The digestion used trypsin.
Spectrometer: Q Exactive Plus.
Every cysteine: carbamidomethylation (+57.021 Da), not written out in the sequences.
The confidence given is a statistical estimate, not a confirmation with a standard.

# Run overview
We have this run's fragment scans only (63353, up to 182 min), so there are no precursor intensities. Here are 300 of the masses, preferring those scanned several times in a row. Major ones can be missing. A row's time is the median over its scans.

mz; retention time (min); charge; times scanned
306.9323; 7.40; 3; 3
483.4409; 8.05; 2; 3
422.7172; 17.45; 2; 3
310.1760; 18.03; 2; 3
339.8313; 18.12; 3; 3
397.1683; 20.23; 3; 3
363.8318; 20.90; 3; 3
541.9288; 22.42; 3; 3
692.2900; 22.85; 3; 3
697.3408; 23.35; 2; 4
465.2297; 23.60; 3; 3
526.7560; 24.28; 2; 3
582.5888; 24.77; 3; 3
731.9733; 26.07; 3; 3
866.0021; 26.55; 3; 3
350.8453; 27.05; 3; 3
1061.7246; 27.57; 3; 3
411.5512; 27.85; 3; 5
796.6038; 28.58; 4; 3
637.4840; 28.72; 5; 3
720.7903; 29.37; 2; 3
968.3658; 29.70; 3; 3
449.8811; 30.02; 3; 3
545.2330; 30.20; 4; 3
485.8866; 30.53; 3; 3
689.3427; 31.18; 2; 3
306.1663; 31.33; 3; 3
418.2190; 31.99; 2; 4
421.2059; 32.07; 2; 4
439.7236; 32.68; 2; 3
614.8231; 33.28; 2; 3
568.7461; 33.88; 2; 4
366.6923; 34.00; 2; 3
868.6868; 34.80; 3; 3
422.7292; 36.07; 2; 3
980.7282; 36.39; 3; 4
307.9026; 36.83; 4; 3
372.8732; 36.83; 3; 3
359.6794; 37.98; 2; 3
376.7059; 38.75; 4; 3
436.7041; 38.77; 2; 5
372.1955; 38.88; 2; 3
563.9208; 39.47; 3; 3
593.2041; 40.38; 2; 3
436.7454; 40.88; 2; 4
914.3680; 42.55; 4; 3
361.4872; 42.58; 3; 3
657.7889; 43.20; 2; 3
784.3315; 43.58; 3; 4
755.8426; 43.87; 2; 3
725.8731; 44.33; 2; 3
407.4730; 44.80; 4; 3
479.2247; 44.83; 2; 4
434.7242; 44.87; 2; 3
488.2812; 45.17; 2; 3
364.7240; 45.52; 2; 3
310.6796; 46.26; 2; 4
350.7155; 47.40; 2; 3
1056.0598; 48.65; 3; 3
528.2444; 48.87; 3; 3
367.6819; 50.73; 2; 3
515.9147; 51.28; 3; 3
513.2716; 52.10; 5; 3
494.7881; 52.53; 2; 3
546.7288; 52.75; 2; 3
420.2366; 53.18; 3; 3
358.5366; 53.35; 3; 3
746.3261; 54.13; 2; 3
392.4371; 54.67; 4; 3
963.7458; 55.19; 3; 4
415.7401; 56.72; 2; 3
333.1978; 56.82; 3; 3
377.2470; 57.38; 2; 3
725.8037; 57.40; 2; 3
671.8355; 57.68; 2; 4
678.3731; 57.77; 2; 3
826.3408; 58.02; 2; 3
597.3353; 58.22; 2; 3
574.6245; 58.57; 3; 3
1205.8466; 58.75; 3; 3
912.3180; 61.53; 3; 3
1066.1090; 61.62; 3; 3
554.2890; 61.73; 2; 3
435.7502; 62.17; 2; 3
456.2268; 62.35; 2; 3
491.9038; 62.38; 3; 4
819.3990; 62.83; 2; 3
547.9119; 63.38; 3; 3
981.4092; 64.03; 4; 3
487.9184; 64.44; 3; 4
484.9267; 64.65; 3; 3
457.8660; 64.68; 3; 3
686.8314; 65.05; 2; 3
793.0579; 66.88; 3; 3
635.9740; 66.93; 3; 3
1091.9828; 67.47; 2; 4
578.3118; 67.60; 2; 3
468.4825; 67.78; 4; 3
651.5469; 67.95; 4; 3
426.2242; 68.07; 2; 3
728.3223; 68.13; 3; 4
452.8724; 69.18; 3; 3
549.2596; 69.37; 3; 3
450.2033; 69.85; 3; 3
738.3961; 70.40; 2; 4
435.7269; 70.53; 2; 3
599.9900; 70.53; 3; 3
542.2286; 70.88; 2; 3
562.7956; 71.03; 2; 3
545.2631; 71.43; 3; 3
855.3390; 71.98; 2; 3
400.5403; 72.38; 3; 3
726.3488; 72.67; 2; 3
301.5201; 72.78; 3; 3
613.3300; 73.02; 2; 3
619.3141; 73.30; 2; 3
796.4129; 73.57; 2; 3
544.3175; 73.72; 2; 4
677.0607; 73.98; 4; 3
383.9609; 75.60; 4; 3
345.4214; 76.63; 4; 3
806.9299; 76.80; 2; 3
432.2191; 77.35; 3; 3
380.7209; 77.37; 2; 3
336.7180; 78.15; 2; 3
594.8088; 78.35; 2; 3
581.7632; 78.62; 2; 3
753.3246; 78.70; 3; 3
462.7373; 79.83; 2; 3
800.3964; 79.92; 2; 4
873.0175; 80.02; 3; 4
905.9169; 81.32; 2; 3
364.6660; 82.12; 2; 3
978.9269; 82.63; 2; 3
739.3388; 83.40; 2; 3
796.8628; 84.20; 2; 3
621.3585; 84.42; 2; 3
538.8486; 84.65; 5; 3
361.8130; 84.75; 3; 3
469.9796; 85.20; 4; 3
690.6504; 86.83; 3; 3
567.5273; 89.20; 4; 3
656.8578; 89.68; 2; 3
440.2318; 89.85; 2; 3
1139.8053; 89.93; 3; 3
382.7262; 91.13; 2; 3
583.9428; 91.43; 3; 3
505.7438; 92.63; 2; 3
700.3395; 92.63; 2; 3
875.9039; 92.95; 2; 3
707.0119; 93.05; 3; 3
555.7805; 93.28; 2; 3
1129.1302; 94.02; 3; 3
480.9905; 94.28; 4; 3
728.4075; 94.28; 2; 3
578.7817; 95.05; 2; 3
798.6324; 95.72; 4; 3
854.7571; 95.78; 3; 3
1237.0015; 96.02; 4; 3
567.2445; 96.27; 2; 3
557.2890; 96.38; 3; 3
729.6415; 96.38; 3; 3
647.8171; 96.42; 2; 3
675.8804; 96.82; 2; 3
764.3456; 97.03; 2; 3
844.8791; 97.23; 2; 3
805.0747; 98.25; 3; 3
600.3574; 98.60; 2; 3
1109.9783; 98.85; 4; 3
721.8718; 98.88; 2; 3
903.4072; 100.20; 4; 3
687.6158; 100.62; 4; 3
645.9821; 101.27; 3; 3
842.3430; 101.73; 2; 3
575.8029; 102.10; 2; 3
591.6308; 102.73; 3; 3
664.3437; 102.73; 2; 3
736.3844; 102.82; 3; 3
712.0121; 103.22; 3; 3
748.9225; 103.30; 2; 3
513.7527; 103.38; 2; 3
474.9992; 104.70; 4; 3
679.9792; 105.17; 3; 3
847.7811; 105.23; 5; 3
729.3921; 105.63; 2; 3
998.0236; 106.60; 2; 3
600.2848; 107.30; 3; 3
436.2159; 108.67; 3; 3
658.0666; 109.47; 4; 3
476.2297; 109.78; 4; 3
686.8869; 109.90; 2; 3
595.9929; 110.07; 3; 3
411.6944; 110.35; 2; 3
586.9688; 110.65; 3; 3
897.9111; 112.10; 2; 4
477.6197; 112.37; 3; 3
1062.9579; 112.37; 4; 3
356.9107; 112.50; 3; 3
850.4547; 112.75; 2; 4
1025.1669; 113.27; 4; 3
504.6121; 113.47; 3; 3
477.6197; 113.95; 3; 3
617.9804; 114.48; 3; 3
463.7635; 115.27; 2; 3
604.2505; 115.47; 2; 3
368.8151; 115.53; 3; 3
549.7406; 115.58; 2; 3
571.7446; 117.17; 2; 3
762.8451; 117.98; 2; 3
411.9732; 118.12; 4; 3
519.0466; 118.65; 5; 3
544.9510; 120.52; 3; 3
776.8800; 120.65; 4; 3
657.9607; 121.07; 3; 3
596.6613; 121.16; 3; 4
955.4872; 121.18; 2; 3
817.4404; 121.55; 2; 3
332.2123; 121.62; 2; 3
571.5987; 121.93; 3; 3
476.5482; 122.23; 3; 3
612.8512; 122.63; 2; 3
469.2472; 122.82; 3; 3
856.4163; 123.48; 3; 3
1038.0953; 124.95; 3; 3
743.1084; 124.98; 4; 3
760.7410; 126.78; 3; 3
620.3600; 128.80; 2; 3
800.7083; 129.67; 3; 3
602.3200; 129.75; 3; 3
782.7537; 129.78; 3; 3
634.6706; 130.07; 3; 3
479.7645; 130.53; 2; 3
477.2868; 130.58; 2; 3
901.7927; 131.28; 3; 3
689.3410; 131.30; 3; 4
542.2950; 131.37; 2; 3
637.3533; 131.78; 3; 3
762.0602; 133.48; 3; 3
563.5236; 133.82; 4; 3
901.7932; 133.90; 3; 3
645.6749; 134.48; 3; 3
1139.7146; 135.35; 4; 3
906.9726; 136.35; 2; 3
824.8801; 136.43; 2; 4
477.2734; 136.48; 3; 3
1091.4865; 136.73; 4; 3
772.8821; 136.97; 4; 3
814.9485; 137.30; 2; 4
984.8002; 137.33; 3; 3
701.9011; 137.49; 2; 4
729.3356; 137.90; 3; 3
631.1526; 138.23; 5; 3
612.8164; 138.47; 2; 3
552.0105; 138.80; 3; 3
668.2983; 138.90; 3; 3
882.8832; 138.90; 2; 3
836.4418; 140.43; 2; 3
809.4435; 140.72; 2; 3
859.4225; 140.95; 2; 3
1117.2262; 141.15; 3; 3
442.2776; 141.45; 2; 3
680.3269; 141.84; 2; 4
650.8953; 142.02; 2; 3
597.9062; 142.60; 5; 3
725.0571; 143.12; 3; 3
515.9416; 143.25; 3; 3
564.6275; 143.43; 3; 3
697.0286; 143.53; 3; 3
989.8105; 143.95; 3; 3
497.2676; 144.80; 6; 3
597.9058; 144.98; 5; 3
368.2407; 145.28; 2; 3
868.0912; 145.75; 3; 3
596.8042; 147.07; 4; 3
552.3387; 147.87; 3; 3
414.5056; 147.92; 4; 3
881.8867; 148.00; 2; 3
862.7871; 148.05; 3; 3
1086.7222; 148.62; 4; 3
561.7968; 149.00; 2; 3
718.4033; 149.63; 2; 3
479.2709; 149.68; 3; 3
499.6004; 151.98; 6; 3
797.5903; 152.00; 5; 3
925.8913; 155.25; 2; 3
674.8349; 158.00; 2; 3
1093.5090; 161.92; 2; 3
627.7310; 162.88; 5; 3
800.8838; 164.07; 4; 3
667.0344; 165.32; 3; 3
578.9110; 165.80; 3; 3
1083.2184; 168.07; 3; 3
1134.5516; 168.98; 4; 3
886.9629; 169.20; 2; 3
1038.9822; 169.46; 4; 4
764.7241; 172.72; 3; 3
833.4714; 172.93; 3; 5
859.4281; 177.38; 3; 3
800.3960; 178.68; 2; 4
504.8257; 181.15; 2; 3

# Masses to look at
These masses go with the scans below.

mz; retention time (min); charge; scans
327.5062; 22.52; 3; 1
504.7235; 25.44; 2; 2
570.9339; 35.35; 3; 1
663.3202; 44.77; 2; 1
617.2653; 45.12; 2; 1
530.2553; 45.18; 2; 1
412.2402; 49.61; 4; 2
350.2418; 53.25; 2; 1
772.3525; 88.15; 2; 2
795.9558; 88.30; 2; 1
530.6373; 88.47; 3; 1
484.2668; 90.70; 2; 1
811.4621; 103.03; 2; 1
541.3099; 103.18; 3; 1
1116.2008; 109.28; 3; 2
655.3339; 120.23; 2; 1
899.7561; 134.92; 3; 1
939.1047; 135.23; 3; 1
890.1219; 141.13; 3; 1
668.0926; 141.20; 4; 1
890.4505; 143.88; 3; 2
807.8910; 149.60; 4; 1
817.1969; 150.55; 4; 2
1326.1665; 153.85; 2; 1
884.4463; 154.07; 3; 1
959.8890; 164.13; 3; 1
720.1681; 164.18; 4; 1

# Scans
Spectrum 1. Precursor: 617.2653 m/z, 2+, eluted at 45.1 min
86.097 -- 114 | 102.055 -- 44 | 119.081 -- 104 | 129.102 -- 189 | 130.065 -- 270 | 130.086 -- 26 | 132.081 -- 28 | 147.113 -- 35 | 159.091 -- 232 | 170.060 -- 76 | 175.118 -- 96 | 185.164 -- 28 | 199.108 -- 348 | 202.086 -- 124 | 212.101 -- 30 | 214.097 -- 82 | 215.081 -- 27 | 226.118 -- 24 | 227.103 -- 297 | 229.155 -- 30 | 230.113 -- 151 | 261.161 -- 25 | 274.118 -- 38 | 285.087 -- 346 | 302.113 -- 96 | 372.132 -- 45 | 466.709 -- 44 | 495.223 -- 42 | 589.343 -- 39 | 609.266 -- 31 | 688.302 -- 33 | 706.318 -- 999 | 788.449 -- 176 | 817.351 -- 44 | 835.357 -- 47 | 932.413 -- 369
Matched peaks: 102.06 is imm. E, 129.10 is y1-H2O, 130.09 is y1-NH3, 147.11 is y1, 159.09 is imm. W, 199.11 is internal PE-CO, 212.10 is internal PN, 227.10 is internal PE, 274.12 is a2, 302.11 is b2, 372.13 is internal PNC, 466.71 is y8(2+), 495.22 is y4, 609.27 is y5, 688.30 is y6-H2O, 706.32 is y6, 817.35 is y7-H2O, 835.36 is y7, 932.41 is y8
Peptide candidates:
1) WDPEPNCTSK (99%)

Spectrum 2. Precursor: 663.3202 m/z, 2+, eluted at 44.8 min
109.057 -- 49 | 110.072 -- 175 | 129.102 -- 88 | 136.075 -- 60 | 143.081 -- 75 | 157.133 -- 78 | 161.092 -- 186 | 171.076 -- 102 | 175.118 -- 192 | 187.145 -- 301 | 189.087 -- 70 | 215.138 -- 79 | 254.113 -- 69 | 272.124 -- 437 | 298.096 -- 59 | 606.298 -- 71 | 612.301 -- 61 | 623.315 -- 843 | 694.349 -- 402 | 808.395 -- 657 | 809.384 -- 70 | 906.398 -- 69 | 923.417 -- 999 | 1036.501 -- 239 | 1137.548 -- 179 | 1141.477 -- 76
Matched peaks: 136.08 is imm. Y, 161.09 is a2, 171.08 is b2-H2O, 175.12 is y1, 187.15 is internal TI-CO, 189.09 is b2, 215.14 is internal TI, 272.12 is b3-H2O, 623.32 is y5, 694.35 is y6, 808.40 is y7, 906.40 is y8-NH3, 923.42 is y8, 1036.50 is y9, 1137.55 is y10
Peptide candidates:
1) TSTIDNAPSTYR (99%)

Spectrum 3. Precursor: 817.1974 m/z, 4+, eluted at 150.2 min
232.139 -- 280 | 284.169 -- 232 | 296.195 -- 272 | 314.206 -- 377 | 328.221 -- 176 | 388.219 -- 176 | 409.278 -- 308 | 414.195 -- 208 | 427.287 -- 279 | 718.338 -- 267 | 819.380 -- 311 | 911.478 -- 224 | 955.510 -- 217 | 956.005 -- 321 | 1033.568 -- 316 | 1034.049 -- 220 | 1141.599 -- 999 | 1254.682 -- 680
Matched peaks: 284.17 is y2, 296.20 is b3-H2O, 314.21 is b3, 328.22 is internal TLL, 409.28 is b4-H2O, 427.29 is b4, 955.51 is y18(2+), 956.01 is y18(2+)+i, 1033.57 is y20(2+), 1141.60 is y11, 1254.68 is y12
Peptide candidates:
1) LVTLLSGSLTSQGVELNADILGTDKINTGAHK (60%)

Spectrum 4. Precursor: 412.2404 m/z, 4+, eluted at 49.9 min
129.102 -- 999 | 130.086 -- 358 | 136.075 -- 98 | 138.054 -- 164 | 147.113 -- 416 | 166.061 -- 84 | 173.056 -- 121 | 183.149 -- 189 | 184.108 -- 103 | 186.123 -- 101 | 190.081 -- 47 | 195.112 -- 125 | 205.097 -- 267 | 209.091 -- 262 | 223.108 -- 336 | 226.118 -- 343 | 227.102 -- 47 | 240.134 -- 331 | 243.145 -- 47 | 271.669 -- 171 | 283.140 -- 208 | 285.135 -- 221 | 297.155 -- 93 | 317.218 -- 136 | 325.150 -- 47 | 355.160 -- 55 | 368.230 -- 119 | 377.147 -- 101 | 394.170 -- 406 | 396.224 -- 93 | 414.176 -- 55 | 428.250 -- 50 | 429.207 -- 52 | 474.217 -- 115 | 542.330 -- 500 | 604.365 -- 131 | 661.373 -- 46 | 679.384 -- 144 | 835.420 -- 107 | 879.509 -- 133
Matched peaks: 129.10 is y1-H2O, 130.09 is y1-NH3, 147.11 is y1, 226.12 is b2-NH3, 243.15 is b2, 271.67 is y5(2+), 283.14 is internal PQG, 297.16 is b3-NH3, 317.22 is y3, 396.22 is internal PQGI, 428.25 is y4-NH3, 429.21 is b4, 542.33 is y5, 679.38 is y6, 879.51 is y8
Peptide candidates:
1) NKADKPLSIHPQGIK (99%)

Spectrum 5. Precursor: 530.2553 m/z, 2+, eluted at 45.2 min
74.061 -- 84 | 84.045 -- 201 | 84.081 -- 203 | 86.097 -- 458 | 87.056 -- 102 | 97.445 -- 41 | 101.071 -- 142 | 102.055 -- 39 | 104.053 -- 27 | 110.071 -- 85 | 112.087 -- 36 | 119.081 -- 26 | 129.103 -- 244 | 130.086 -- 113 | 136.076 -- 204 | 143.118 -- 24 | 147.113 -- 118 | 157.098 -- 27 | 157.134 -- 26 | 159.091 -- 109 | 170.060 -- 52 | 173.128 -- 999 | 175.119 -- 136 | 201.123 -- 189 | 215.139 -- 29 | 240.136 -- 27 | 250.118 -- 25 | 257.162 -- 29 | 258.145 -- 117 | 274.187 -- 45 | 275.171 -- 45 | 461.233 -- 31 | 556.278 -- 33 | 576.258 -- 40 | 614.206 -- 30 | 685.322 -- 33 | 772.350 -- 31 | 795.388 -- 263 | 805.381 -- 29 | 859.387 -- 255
Matched peaks: 84.05 is imm. E-H2O, 84.08 is imm. K-NH3, 86.10 is imm. L/I, 102.06 is imm. E, 104.05 is imm. M, 129.10 is y1-H2O, 130.09 is y1-NH3, 136.08 is imm. Y, 147.11 is y1, 173.13 is a2, 201.12 is b2, 556.28 is y4, 685.32 is y5, 772.35 is y6, 795.39 is y7-CH4SO, 859.39 is y7
Peptide candidates:
1) SLSSEM(+15.99)YVK (85%)

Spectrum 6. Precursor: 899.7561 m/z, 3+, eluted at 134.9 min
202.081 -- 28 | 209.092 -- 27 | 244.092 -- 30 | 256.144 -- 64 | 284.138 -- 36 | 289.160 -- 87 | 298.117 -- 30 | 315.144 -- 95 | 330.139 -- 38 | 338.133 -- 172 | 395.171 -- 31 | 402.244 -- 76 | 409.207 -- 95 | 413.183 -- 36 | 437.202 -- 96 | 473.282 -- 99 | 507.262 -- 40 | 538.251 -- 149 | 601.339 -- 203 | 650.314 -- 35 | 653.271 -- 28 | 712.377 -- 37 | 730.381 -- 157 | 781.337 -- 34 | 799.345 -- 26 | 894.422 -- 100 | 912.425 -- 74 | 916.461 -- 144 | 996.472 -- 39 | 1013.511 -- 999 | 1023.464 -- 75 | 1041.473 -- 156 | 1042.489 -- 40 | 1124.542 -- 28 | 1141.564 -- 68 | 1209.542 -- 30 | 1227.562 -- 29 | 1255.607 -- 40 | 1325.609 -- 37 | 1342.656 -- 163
Matched peaks: 202.08 is internal SN, 209.09 is b2-H2O, 244.09 is internal DQ, 256.14 is internal PW-CO, 284.14 is internal PW, 289.16 is y2, 315.14 is internal WQ, 330.14 is internal QSN, 338.13 is b3-H2O, 395.17 is internal PWE-H2O, 402.24 is y3, 413.18 is internal PWE, 437.20 is b4-H2O, 473.28 is y4, 507.26 is y8(2+), 538.25 is b5-H2O, 601.34 is y5, 653.27 is b6-H2O, 712.38 is y6-H2O, 730.38 is y6, 781.34 is b7-H2O, 799.35 is b7, 894.42 is b8-H2O, 912.43 is b8, 916.46 is y7, 1013.51 is y8, 1023.46 is b9-H2O, 1041.47 is b9, 1124.54 is y9-NH3, 1141.56 is y9, 1209.54 is b10-H2O, 1227.56 is b10, 1255.61 is y10, 1325.61 is y11-NH3, 1342.66 is y11
Peptide candidates:
1) EPEVTDQLEWQSNQPWEQALNR (99%)

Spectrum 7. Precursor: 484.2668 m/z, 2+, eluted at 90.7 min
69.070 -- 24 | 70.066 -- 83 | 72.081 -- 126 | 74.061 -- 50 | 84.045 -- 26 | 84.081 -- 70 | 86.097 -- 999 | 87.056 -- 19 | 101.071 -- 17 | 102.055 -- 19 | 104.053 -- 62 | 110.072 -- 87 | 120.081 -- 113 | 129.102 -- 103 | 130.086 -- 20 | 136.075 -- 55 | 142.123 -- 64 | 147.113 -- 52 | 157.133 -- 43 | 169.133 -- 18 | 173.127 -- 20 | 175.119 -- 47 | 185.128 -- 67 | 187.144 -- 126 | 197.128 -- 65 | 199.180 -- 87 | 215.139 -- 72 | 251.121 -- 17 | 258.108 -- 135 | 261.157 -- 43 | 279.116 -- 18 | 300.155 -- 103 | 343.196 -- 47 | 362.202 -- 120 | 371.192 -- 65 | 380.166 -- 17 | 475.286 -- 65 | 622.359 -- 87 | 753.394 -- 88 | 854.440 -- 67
Matched peaks: 74.06 is imm. T, 84.08 is imm. K-NH3, 86.10 is imm. L/I, 87.06 is imm. N, 104.05 is imm. M, 120.08 is imm. F, 129.10 is y1-H2O, 130.09 is y1-NH3, 147.11 is y1, 187.14 is a2, 197.13 is b2-H2O, 215.14 is b2, 251.12 is internal MF-CO, 261.16 is y2, 279.12 is internal MF, 362.20 is y3, 380.17 is internal TMF, 475.29 is y4, 622.36 is y5, 753.39 is y6, 854.44 is y7
Peptide candidates:
1) ITMFLTNK (99%)

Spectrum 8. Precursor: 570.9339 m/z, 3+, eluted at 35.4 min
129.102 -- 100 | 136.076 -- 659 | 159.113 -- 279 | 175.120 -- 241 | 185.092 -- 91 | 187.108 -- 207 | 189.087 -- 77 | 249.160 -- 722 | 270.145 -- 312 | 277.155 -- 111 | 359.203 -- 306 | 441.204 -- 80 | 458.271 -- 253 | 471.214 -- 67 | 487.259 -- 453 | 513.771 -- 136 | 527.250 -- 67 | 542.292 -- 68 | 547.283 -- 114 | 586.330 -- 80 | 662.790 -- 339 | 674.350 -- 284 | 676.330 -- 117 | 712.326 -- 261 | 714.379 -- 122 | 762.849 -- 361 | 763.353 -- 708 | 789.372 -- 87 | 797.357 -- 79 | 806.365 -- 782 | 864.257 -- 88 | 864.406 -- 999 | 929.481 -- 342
Matched peaks: 159.11 is a2, 175.12 is y1, 185.09 is internal PS, 187.11 is b2, 189.09 is internal ST, 270.15 is b3-H2O, 359.20 is y3, 458.27 is y4, 662.79 is y12(2+), 674.35 is y6, 712.33 is y13(2+), 762.85 is y14(2+), 797.36 is y15-H2O(2+), 806.37 is y15(2+)
Peptide candidates:
1) VSTVTTHSSDSEVPSR plus a sodium ion in place of a proton (+21.982 Da), site not determined (90%)

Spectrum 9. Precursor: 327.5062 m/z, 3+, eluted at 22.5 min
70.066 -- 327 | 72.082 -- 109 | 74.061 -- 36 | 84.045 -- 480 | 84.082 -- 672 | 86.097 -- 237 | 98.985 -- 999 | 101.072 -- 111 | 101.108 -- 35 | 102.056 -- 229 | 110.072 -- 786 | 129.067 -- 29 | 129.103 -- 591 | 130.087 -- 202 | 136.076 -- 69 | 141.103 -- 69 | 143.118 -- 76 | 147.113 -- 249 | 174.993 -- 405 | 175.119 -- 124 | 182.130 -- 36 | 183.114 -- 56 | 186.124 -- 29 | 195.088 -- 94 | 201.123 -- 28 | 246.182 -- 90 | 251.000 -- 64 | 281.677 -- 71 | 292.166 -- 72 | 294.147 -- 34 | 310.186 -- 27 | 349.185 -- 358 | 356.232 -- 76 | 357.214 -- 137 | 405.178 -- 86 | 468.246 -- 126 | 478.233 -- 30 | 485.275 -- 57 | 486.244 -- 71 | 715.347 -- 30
Matched peaks: 72.08 is imm. V, 74.06 is y1(2+), 84.05 is imm. E-H2O, 84.08 is imm. K-NH3, 101.07 is imm. Q, 101.11 is a1, 102.06 is imm. E, 129.10 is y1-H2O, 130.09 is y1-NH3, 136.08 is imm. Y, 147.11 is y1, 246.18 is y2, 292.17 is b2, 349.19 is b3, 356.23 is y3-H2O, 357.21 is y3-NH3, 478.23 is b4, 485.28 is y4-H2O
Peptide candidates:
1) KYGEEQVK (99%)

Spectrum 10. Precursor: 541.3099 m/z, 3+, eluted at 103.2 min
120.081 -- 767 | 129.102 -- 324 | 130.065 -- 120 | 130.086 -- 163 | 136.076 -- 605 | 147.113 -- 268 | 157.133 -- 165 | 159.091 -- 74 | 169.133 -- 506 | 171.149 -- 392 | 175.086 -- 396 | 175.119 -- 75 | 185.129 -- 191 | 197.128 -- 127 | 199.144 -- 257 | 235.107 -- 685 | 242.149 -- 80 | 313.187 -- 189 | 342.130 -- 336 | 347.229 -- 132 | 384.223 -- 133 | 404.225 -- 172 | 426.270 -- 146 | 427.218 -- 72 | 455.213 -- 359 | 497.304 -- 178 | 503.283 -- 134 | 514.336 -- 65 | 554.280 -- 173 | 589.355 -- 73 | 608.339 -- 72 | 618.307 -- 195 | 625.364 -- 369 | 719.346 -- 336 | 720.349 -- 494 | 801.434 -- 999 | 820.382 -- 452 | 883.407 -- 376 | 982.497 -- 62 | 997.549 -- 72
Matched peaks: 129.10 is y1-H2O, 130.09 is y1-NH3, 147.11 is y1, 157.13 is a2, 185.13 is b2, 313.19 is internal ALQ, 342.13 is internal PDE, 347.23 is y3, 384.22 is internal ALQA, 426.27 is b4, 455.21 is internal PDEL, 497.30 is b5, 554.28 is internal PDELV, 589.36 is y5, 608.34 is b6-NH3, 625.36 is b6, 801.43 is y7, 997.55 is y9
Peptide candidates:
1) LALQAQPVPDELVTK (99%)

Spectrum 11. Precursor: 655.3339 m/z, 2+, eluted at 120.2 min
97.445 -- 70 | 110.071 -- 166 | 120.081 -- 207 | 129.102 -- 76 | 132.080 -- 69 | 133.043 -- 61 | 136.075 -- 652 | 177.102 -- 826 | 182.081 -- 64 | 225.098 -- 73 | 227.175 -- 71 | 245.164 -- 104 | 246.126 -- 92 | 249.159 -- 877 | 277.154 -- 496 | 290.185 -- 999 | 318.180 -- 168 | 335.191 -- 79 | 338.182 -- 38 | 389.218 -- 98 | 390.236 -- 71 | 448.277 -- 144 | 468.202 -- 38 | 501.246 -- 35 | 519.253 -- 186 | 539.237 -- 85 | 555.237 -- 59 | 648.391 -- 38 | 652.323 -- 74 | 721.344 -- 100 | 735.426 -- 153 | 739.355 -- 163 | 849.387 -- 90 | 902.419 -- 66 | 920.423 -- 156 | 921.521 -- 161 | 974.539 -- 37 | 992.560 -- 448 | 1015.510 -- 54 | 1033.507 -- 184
Matched peaks: 110.07 is imm. H, 133.04 is imm. C(cam), 136.08 is imm. Y, 182.08 is y1, 225.10 is internal HS, 249.16 is a2, 277.15 is b2, 338.18 is internal IHS, 390.24 is b3, 468.20 is internal CGIH, 501.25 is y4-H2O, 519.25 is y4, 849.39 is y7, 902.42 is y8-H2O, 920.42 is y8, 1033.51 is y9
Peptide candidates:
1) LYLACGIHSLY (99%)

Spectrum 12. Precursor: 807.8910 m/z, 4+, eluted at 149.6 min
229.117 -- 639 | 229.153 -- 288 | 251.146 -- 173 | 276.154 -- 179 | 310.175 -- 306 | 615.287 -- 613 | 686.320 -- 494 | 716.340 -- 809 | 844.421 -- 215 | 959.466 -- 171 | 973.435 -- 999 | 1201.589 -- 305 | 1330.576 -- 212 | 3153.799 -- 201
Matched peaks: 229.12 is internal DI, 251.15 is b2, 276.15 is y2, 615.29 is b5, 686.32 is b6, 716.34 is y6, 959.47 is y8, 973.44 is b9, 1201.59 is y10, 1330.58 is b12
Peptide candidates:
1) HISNYATADIEDIVENEIIEDKPIDDEK (90%)

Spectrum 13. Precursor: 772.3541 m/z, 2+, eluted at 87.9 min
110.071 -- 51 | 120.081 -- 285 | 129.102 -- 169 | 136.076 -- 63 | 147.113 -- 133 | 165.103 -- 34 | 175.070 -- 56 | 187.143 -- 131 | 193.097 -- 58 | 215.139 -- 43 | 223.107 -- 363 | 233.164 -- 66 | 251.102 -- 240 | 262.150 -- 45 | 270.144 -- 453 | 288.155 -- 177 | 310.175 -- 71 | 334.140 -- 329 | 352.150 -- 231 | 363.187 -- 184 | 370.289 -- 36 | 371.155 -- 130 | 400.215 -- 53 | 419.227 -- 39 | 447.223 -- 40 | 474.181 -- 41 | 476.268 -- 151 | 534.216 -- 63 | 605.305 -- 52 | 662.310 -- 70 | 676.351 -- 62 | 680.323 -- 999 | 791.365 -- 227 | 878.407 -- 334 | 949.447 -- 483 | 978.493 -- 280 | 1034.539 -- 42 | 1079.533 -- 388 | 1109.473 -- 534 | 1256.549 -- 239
Matched peaks: 120.08 is imm. F, 129.10 is y1-H2O, 147.11 is y1, 175.07 is b2, 270.14 is b3-H2O, 288.16 is b3, 363.19 is y3, 476.27 is y4, 605.31 is y5, 676.35 is y6, 791.37 is y7, 878.41 is y8, 949.45 is y9, 1109.47 is y10, 1256.55 is y11
Peptide candidates:
1) SSLFCASDAEISEK (99%)

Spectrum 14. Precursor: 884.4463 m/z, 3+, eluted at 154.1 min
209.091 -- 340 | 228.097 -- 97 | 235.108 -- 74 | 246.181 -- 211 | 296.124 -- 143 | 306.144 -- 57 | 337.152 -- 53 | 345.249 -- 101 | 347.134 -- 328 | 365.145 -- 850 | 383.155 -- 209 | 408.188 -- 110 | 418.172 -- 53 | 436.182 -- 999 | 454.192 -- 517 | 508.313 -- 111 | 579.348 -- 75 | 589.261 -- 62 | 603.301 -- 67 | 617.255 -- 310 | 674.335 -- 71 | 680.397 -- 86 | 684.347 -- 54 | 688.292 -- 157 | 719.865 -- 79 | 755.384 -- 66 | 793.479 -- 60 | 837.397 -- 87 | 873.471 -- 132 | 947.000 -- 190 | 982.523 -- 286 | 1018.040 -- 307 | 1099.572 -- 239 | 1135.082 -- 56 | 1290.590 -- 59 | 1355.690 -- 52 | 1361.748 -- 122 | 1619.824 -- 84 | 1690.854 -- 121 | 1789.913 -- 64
Matched peaks: 209.09 is b2, 235.11 is internal AY, 246.18 is y2, 296.12 is b3, 306.14 is internal AYA, 345.25 is y3, 365.15 is b4-H2O, 383.16 is b4, 436.18 is b5-H2O, 454.19 is b5, 508.31 is y4, 579.35 is y5, 589.26 is a6, 617.26 is b6, 680.40 is y6, 688.29 is b7, 793.48 is y7, 873.47 is y15(2+), 947.00 is y16(2+), 982.52 is y17(2+), 1018.04 is y18(2+), 1099.57 is y19(2+), 1135.08 is y20(2+), 1290.59 is b12, 1361.75 is y12
Peptide candidates:
1) (-17.03)-QPSSAYAAFNNRPPSTWLTAYVVK (99%)

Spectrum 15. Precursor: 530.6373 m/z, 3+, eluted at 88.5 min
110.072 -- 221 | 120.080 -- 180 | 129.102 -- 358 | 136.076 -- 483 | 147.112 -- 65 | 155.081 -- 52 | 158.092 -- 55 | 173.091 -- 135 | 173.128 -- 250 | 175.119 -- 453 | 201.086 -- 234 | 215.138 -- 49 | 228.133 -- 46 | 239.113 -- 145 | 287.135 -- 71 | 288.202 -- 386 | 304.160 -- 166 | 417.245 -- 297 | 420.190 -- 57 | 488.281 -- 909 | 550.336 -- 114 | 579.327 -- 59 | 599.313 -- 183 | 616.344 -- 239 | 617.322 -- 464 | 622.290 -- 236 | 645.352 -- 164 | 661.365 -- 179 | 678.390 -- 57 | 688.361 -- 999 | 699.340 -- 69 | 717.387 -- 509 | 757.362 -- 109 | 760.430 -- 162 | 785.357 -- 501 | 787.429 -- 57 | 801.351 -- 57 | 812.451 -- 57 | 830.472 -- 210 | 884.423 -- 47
Matched peaks: 136.08 is imm. Y, 158.09 is y1-NH3, 173.09 is internal AE-CO, 175.12 is y1, 201.09 is internal AE, 215.14 is internal LT, 228.13 is internal QV, 288.20 is y2, 417.25 is y3, 420.19 is internal YQQ, 488.28 is y4, 599.31 is y5-NH3, 616.34 is y5, 661.37 is b5, 717.39 is y6, 760.43 is b6, 830.47 is y7
Peptide candidates:
1) KLYQQVLTQAELR (99%)

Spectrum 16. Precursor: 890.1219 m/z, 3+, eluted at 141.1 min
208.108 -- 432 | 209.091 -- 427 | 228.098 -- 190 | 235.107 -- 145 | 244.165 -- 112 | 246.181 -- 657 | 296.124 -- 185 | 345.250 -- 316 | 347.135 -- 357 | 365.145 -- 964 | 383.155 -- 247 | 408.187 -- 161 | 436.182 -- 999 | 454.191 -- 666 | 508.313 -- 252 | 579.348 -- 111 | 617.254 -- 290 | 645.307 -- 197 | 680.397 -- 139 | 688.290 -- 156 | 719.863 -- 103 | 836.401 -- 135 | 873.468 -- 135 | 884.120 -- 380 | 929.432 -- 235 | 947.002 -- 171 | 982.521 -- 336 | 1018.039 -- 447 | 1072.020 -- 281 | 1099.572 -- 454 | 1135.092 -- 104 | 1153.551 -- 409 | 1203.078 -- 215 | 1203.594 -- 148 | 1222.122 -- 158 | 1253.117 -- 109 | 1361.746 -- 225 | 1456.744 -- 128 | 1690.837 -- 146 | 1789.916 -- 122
Relative to scan 14, the neutral mass is about 17.03 Da heavier. The peaks in common include that scan's y6, y12, y15(2+), y16(2+), y17(2+), y18(2+), y19(2+) and y20(2+).
Matched peaks: 208.11 is b2-H2O, 209.09 is b2-NH3, 235.11 is internal AY, 246.18 is y2, 296.12 is b3-NH3, 345.25 is y3, 383.16 is b4-NH3, 454.19 is b5-NH3, 508.31 is y4, 579.35 is y5, 617.25 is b6-NH3, 645.31 is b12-H2O(2+), 680.40 is y6, 688.29 is b7-NH3, 836.40 is b16-H2O(2+), 873.47 is y15(2+), 884.12 is precursor-H2O(3+), 929.43 is b17-H2O(2+), 947.00 is y16(2+), 982.52 is y17(2+), 1018.04 is y18(2+), 1072.02 is b20-H2O(2+), 1099.57 is y19(2+), 1135.09 is y20(2+), 1153.55 is b21-H2O(2+), 1203.08 is b22-H2O(2+), 1222.12 is y22(2+), 1253.12 is b23-NH3(2+), 1361.75 is y12
Peptide candidates:
1) QPSSAYAAFNNRPPSTWLTAYVVK (99%)

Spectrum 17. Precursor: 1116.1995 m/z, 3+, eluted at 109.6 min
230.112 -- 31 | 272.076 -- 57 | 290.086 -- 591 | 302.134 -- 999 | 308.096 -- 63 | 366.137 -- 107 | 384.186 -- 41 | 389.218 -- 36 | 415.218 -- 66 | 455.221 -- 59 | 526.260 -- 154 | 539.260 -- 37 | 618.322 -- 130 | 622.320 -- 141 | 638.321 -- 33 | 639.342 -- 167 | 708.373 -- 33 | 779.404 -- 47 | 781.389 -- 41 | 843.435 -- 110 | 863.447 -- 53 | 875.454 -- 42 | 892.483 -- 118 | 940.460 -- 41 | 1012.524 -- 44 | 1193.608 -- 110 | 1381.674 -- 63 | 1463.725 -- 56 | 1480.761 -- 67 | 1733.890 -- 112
Matched peaks: -
Peptide candidates: unknown

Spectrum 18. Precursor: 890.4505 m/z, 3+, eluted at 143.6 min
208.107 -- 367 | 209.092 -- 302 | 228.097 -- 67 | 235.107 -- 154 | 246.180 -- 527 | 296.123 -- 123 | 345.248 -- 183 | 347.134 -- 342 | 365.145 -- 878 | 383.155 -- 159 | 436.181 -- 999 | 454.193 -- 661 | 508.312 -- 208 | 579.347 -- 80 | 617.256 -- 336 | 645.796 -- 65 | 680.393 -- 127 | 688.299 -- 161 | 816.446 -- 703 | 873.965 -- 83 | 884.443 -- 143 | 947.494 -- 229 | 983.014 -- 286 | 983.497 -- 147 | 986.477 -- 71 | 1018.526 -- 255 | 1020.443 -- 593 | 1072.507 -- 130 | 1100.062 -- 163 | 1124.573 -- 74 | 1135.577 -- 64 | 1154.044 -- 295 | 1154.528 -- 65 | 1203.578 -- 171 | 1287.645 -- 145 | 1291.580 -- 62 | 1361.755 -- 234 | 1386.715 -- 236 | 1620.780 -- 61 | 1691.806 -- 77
Compared with scan 16, the neutral mass is about 0.99 Da heavier. The peaks in common include scan 16's y2, y3, y4, y5 and y6. Moved by the same mass, divided by the ion's charge: scan 16's y15(2+) to 873.97, y16(2+) to 947.49, y17(2+) to 983.01, y18(2+) to 1018.53, y19(2+) to 1100.06.
Matched peaks: 208.11 is b2-H2O, 209.09 is b2-NH3, 235.11 is internal AY, 246.18 is y2, 296.12 is b3-NH3, 345.25 is y3, 383.16 is b4-NH3, 454.19 is b5-NH3, 508.31 is y4, 579.35 is y5, 617.26 is b6-NH3, 645.80 is b12-H2O(2+), 680.39 is y6, 816.45 is y14(2+), 873.97 is y15(2+), 884.44 is precursor-H2O(3+), 947.49 is y16(2+), 983.01 is y17(2+), 986.48 is b18-H2O(2+), 1018.53 is y18(2+), 1020.44 is b10-H2O, 1072.51 is b20-H2O(2+), 1100.06 is y19(2+), 1135.58 is y20(2+), 1154.04 is b21-H2O(2+), 1154.53 is b21-NH3(2+), 1203.58 is b22-H2O(2+)
Peptide candidates:
1) QPSSAYAAFN(+0.98)NRPPSTWLTAYVVK (95%)

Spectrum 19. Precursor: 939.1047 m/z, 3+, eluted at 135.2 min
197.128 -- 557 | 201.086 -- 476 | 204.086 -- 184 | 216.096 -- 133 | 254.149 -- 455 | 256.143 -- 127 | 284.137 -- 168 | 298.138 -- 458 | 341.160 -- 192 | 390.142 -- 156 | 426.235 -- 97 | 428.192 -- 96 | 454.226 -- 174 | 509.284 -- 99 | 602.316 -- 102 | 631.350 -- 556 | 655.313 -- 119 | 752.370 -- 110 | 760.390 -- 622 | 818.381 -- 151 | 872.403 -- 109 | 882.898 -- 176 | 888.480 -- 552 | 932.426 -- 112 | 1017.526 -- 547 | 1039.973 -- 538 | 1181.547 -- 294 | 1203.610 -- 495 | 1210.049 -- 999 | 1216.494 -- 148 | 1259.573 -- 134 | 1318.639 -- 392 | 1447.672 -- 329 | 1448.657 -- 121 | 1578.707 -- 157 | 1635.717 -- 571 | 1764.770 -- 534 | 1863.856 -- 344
Matched peaks: 197.13 is internal PV, 201.09 is b2, 216.10 is internal SQ, 254.15 is internal PVG, 256.14 is internal PW-CO, 284.14 is internal PW, 298.14 is b3, 341.16 is internal GPW, 426.24 is a5, 428.19 is internal GPWS, 454.23 is b5, 602.32 is y9(2+), 631.35 is y5, 760.39 is y6, 818.38 is y13(2+), 872.40 is y22(3+), 882.90 is y14(2+), 888.48 is y7, 932.43 is y15(2+), 1017.53 is y8, 1039.97 is y17(2+), 1181.55 is y19(2+), 1203.61 is y9, 1210.05 is y20(2+), 1259.57 is y21(2+), 1318.64 is y10, 1447.67 is y11, 1578.71 is y12, 1635.72 is y13, 1764.77 is y14, 1863.86 is y15
Peptide candidates:
1) AEPVGPWSQVEGMEDWEKESQLQR (99%)

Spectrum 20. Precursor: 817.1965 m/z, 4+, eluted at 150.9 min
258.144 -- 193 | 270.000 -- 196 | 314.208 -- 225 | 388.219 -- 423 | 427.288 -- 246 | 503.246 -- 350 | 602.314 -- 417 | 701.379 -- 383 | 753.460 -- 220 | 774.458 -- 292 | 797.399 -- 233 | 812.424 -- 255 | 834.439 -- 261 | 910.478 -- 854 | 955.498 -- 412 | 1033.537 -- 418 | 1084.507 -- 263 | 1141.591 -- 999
Matched peaks: 258.14 is internal LSG, 314.21 is b3, 427.29 is b4, 753.46 is b8-H2O, 834.44 is y16(2+), 955.50 is y18(2+), 1033.54 is y20(2+), 1141.59 is y11
Peptide candidates:
1) LVTLLSGSLTSQGVELNADILGTDKINTGAHK (60%)
Probable second peptide in the scan: VIHENFGIVEGLMTTVHASTANQLVVDGPSK/4 at m/z 816.67, with 388.22 is y4, 503.25 is y5, 602.31 is y6, 701.38 is y7, 910.48 is b8

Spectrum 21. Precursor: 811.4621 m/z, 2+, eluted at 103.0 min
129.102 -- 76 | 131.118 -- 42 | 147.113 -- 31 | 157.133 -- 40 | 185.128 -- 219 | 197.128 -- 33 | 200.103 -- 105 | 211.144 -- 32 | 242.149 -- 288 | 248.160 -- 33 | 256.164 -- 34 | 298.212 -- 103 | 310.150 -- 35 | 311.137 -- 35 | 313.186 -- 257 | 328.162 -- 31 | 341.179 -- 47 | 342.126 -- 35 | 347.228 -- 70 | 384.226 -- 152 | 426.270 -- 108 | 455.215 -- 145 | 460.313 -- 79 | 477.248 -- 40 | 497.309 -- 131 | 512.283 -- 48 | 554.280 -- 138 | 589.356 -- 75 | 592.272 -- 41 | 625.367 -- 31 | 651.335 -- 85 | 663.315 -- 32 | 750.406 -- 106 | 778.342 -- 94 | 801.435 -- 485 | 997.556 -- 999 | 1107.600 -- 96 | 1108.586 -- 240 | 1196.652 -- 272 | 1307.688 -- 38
Same neutral mass as scan 10, in a different charge state and at about the same time. Shared peaks include scan 10's b4, b5, b6, y1, y3, y5, y7 and y9.
Matched peaks: 129.10 is y1-H2O, 147.11 is y1, 157.13 is a2, 185.13 is b2, 197.13 is internal PV, 200.10 is internal QA, 242.15 is internal LQ, 248.16 is y2, 298.21 is b3, 313.19 is internal ALQ, 328.16 is internal QAQ, 347.23 is y3, 384.23 is internal ALQA, 426.27 is b4, 455.22 is internal PDEL, 460.31 is y4, 497.31 is b5, 554.28 is internal PDELV, 589.36 is y5, 625.37 is b6, 651.34 is internal PVPDEL, 801.44 is y7, 997.56 is y9, 1107.60 is y10-H2O, 1108.59 is y10-NH3, 1196.65 is y11, 1307.69 is y12-NH3
Peptide candidates:
1) LALQAQPVPDELVTK (99%)

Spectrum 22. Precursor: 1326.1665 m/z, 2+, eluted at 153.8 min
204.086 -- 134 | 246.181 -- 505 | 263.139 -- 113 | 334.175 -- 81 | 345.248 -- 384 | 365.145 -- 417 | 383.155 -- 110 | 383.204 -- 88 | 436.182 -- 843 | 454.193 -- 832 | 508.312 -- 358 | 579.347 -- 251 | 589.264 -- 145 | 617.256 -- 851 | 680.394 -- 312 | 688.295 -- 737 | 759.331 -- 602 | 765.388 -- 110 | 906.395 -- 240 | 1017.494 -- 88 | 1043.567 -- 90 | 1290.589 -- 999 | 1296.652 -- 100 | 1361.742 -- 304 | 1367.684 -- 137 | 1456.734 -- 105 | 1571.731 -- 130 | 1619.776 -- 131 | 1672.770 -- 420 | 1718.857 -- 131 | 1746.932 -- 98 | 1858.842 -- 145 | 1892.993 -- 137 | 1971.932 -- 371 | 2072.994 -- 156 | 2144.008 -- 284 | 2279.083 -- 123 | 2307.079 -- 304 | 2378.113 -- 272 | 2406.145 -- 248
The same neutral mass as scan 14, at another charge and at about the same time. Shared peaks include scan 14's b7, b12, y2, y3, y4, y5, y6 and y12.
Matched peaks: 246.18 is y2, 263.14 is internal YV, 334.18 is internal AYV, 345.25 is y3, 365.15 is b4-H2O, 383.16 is b4, 436.18 is b5-H2O, 454.19 is b5, 508.31 is y4, 579.35 is y5, 589.26 is a6, 617.26 is b6, 680.39 is y6, 688.30 is b7, 759.33 is b8, 906.40 is b9, 1290.59 is b12, 1361.74 is y12, 1571.73 is b15, 1672.77 is b16, 1858.84 is b17, 1892.99 is y16, 1971.93 is b18, 2072.99 is b19, 2144.01 is b20, 2279.08 is a21, 2307.08 is b21, 2406.15 is b22
Peptide candidates:
1) (-17.03)-QPSSAYAAFNNRPPSTWLTAYVVK (99%)

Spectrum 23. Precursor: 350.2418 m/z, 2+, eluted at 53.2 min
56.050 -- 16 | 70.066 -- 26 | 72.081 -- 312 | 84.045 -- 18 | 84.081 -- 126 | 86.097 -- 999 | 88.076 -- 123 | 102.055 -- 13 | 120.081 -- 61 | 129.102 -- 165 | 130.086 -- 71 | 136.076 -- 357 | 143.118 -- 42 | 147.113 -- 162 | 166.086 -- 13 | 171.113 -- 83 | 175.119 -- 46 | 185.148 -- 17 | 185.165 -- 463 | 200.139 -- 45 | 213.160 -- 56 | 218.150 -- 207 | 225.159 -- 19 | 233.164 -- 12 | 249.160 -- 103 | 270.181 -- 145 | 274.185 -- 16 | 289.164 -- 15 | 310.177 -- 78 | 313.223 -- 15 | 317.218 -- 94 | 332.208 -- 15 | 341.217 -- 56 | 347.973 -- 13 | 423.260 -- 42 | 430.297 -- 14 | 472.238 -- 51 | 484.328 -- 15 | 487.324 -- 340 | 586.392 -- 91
Matched peaks: 72.08 is imm. V, 84.08 is imm. K-NH3, 86.10 is imm. L/I, 129.10 is y1-H2O, 130.09 is y1-NH3, 143.12 is internal GI-CO, 147.11 is y1, 171.11 is internal GI, 185.17 is a2, 200.14 is y2-H2O, 213.16 is b2, 218.15 is y2, 270.18 is b3, 317.22 is y3, 341.22 is internal GIVA, 487.32 is y5, 586.39 is y6
Peptide candidates:
1) LVGIVAK (99%)

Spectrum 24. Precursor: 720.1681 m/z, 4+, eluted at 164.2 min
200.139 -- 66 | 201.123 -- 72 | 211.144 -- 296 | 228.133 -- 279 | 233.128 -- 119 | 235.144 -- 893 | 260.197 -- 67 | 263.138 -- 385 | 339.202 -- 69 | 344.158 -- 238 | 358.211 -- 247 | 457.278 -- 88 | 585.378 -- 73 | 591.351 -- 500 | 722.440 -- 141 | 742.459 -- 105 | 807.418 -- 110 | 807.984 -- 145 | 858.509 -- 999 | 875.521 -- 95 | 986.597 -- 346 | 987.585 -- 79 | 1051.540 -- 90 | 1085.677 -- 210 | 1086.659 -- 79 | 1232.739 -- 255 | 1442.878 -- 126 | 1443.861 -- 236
Matched peaks: 200.14 is internal LN-CO, 201.12 is internal LS, 211.14 is internal PL, 228.13 is internal LN, 235.14 is a2, 260.20 is y2, 263.14 is b2, 358.21 is b3-H2O, 457.28 is internal PLFV, 585.38 is internal PLFVK, 591.35 is y5, 807.98 is y15(2+), 858.51 is y8, 986.60 is y9, 1051.54 is b9, 1085.68 is y10, 1232.74 is y11, 1442.88 is y13
Peptide candidates:
1) YVLSPYTLNLVATPLFVKPGIPFSIK (90%)

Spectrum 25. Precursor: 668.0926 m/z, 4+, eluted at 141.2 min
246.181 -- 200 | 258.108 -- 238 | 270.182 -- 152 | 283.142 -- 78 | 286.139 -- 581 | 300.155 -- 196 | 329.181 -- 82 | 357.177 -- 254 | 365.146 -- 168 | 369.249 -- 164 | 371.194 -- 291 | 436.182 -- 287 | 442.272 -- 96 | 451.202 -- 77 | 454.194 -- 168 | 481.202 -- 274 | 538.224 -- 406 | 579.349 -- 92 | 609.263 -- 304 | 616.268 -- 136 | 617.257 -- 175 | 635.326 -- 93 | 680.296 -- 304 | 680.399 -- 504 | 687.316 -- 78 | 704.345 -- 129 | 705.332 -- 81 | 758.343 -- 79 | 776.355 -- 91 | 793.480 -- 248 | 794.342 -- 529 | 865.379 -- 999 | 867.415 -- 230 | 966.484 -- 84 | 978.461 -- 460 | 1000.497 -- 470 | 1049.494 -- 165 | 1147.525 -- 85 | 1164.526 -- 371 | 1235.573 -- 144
Matched peaks: 246.18 is y2, 454.19 is b5-NH3, 579.35 is y5, 616.27 is b6-H2O, 617.26 is b6-NH3, 680.40 is y6, 758.34 is b8-H2O, 776.36 is b8, 793.48 is y7
Peptide candidates:
1) QPSSAYAAFNNRPPSTWLTAYVVK at M+1 (80%)

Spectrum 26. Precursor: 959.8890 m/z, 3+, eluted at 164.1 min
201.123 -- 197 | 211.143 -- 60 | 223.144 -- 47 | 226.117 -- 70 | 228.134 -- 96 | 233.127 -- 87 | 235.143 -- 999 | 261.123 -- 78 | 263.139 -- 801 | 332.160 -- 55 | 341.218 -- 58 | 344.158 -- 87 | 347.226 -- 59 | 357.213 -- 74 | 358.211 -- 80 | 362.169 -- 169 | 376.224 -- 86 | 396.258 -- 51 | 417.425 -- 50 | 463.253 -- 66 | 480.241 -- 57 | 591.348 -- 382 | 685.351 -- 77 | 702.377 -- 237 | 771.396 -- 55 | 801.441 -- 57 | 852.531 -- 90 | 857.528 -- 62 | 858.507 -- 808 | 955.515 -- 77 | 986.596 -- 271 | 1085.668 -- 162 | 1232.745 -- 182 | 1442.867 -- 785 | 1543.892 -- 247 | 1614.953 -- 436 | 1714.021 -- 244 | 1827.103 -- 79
Same neutral mass as scan 24, in a different charge state and at about the same time. Shared peaks include that scan's b2, y5, y8, y9, y10, y11 and y13.
Matched peaks: 201.12 is internal LS, 211.14 is internal PL, 228.13 is internal LN, 233.13 is internal PY-CO, 235.14 is a2, 261.12 is internal PY, 263.14 is b2, 332.16 is internal PFS, 341.22 is internal LNL, 344.16 is internal PYT-H2O, 347.23 is y3, 358.21 is b3-H2O, 362.17 is internal PYT, 376.22 is b3, 396.26 is internal KPGI, 463.25 is b4, 591.35 is y5, 702.38 is internal PYTLNL, 857.53 is y16(2+), 858.51 is y8, 986.60 is y9, 1085.67 is y10, 1232.75 is y11, 1442.87 is y13, 1614.95 is y15, 1714.02 is y16, 1827.10 is y17
Peptide candidates:
1) YVLSPYTLNLVATPLFVKPGIPFSIK (99%)

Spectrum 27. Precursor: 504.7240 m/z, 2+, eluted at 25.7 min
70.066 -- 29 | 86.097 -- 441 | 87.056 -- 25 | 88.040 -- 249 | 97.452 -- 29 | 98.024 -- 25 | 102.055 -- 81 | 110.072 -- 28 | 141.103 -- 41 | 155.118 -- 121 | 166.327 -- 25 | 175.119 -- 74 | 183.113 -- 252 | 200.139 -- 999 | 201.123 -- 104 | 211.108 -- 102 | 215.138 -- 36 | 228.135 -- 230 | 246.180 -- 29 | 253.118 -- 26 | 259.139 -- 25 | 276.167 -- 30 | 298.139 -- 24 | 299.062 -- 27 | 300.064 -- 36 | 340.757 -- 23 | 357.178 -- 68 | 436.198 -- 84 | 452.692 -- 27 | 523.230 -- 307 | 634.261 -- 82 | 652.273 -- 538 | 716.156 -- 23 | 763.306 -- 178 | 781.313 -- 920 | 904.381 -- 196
Matched peaks: 86.10 is imm. L/I, 87.06 is a1, 102.06 is imm. E, 175.12 is y1, 200.14 is a2, 211.11 is b2-NH3, 228.14 is b2, 357.18 is b3, 523.23 is y5, 634.26 is y6-H2O, 652.27 is y6, 763.31 is y7-H2O, 781.31 is y7
Peptide candidates:
1) NLEEGGSM(+15.99)R (99%)

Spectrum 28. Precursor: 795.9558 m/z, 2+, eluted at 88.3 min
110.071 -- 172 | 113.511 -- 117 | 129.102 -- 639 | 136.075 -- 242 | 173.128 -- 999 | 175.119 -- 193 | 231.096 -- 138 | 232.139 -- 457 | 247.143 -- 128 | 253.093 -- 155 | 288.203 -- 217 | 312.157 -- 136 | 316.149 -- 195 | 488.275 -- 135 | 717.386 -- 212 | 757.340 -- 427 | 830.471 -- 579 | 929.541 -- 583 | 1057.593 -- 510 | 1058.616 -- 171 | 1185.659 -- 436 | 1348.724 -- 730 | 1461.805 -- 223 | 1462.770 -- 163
Matched peaks: 136.08 is imm. Y, 175.12 is y1, 288.20 is y2, 717.39 is y6, 830.47 is y7, 929.54 is y8, 1057.59 is y9, 1185.66 is y10, 1348.72 is y11, 1461.81 is y12
Peptide candidates:
1) KLYQQVLTQAELR at M+1 (99%)

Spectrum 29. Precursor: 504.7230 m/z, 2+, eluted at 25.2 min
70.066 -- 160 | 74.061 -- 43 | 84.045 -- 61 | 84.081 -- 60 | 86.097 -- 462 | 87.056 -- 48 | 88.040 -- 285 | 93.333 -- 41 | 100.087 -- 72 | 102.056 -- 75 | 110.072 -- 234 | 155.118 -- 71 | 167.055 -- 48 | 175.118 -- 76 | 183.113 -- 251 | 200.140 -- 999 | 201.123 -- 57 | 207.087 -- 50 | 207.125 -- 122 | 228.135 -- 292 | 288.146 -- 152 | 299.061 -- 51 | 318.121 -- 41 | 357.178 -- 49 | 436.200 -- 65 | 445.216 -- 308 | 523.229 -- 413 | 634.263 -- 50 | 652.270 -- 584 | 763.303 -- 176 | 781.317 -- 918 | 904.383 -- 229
The same precursor as scan 27. Recurring here: that scan's b2, b3, y1, y5, y6 and y7.
Matched peaks: 84.05 is imm. E-H2O, 86.10 is imm. L/I, 87.06 is a1, 102.06 is imm. E, 175.12 is y1, 200.14 is a2, 228.14 is b2, 318.12 is y6-NH3(2+), 357.18 is b3, 523.23 is y5, 634.26 is y6-H2O, 652.27 is y6, 763.30 is y7-H2O, 781.32 is y7
Peptide candidates:
1) NLEEGGSM(+15.99)R (95%)

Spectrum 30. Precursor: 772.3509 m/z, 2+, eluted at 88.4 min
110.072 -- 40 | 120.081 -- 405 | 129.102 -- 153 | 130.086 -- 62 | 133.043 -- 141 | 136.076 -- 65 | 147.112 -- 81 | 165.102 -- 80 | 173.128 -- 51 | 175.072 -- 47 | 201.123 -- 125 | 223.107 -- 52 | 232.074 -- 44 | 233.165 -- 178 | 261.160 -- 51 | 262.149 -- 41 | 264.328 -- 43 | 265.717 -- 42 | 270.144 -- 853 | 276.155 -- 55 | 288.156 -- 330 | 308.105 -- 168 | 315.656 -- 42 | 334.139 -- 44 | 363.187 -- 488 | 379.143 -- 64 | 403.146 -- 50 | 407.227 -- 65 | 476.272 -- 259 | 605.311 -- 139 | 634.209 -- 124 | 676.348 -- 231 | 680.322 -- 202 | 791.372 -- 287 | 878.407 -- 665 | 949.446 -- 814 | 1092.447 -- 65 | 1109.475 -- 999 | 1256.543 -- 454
The same precursor as scan 13. Shared peaks include that scan's y4, y5, y6, y7, y8, y9, y10 and y11.
Matched peaks: 120.08 is imm. F, 129.10 is y1-H2O, 130.09 is y1-NH3, 133.04 is imm. C(cam), 147.11 is y1, 173.13 is internal SL-CO, 175.07 is b2, 201.12 is internal SL, 232.07 is internal CA, 233.17 is internal LF-CO, 261.16 is internal LF, 270.14 is b3-H2O, 276.16 is y2, 288.16 is b3, 308.11 is internal FC, 363.19 is y3, 379.14 is internal FCA, 403.15 is internal SDAE, 476.27 is y4, 605.31 is y5, 676.35 is y6, 791.37 is y7, 878.41 is y8, 949.45 is y9, 1092.45 is y10-NH3, 1109.48 is y10, 1256.54 is y11
Peptide candidates:
1) SSLFCASDAEISEK (99%)

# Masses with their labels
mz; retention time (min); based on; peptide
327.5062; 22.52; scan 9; KYGEEQVK
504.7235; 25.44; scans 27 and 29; NLEEGGSM(+15.99)R
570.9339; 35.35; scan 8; VSTVTTHSSDSEVPSR with a sodium ion in place of a proton (+21.982 Da) (unlocalised)
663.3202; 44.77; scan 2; TSTIDNAPSTYR
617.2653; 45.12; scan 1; WDPEPNCTSK
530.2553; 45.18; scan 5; SLSSEM(+15.99)YVK
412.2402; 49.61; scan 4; NKADKPLSIHPQGIK
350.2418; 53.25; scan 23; LVGIVAK
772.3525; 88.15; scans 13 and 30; SSLFCASDAEISEK
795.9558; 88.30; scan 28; KLYQQVLTQAELR at M+1
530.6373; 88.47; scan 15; KLYQQVLTQAELR
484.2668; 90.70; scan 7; ITMFLTNK
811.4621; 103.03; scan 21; LALQAQPVPDELVTK
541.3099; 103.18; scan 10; LALQAQPVPDELVTK
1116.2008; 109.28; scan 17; unknown
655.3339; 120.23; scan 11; LYLACGIHSLY
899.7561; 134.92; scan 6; EPEVTDQLEWQSNQPWEQALNR
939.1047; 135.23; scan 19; AEPVGPWSQVEGMEDWEKESQLQR
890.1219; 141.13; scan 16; QPSSAYAAFNNRPPSTWLTAYVVK
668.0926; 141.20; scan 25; QPSSAYAAFNNRPPSTWLTAYVVK at M+1 (uncertain)
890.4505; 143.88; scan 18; QPSSAYAAFN(+0.98)NRPPSTWLTAYVVK
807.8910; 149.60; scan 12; HISNYATADIEDIVENEIIEDKPIDDEK
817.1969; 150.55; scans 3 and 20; LVTLLSGSLTSQGVELNADILGTDKINTGAHK (uncertain)
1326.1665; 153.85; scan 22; (-17.03)-QPSSAYAAFNNRPPSTWLTAYVVK
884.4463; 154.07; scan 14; (-17.03)-QPSSAYAAFNNRPPSTWLTAYVVK
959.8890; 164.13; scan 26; YVLSPYTLNLVATPLFVKPGIPFSIK
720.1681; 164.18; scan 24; YVLSPYTLNLVATPLFVKPGIPFSIK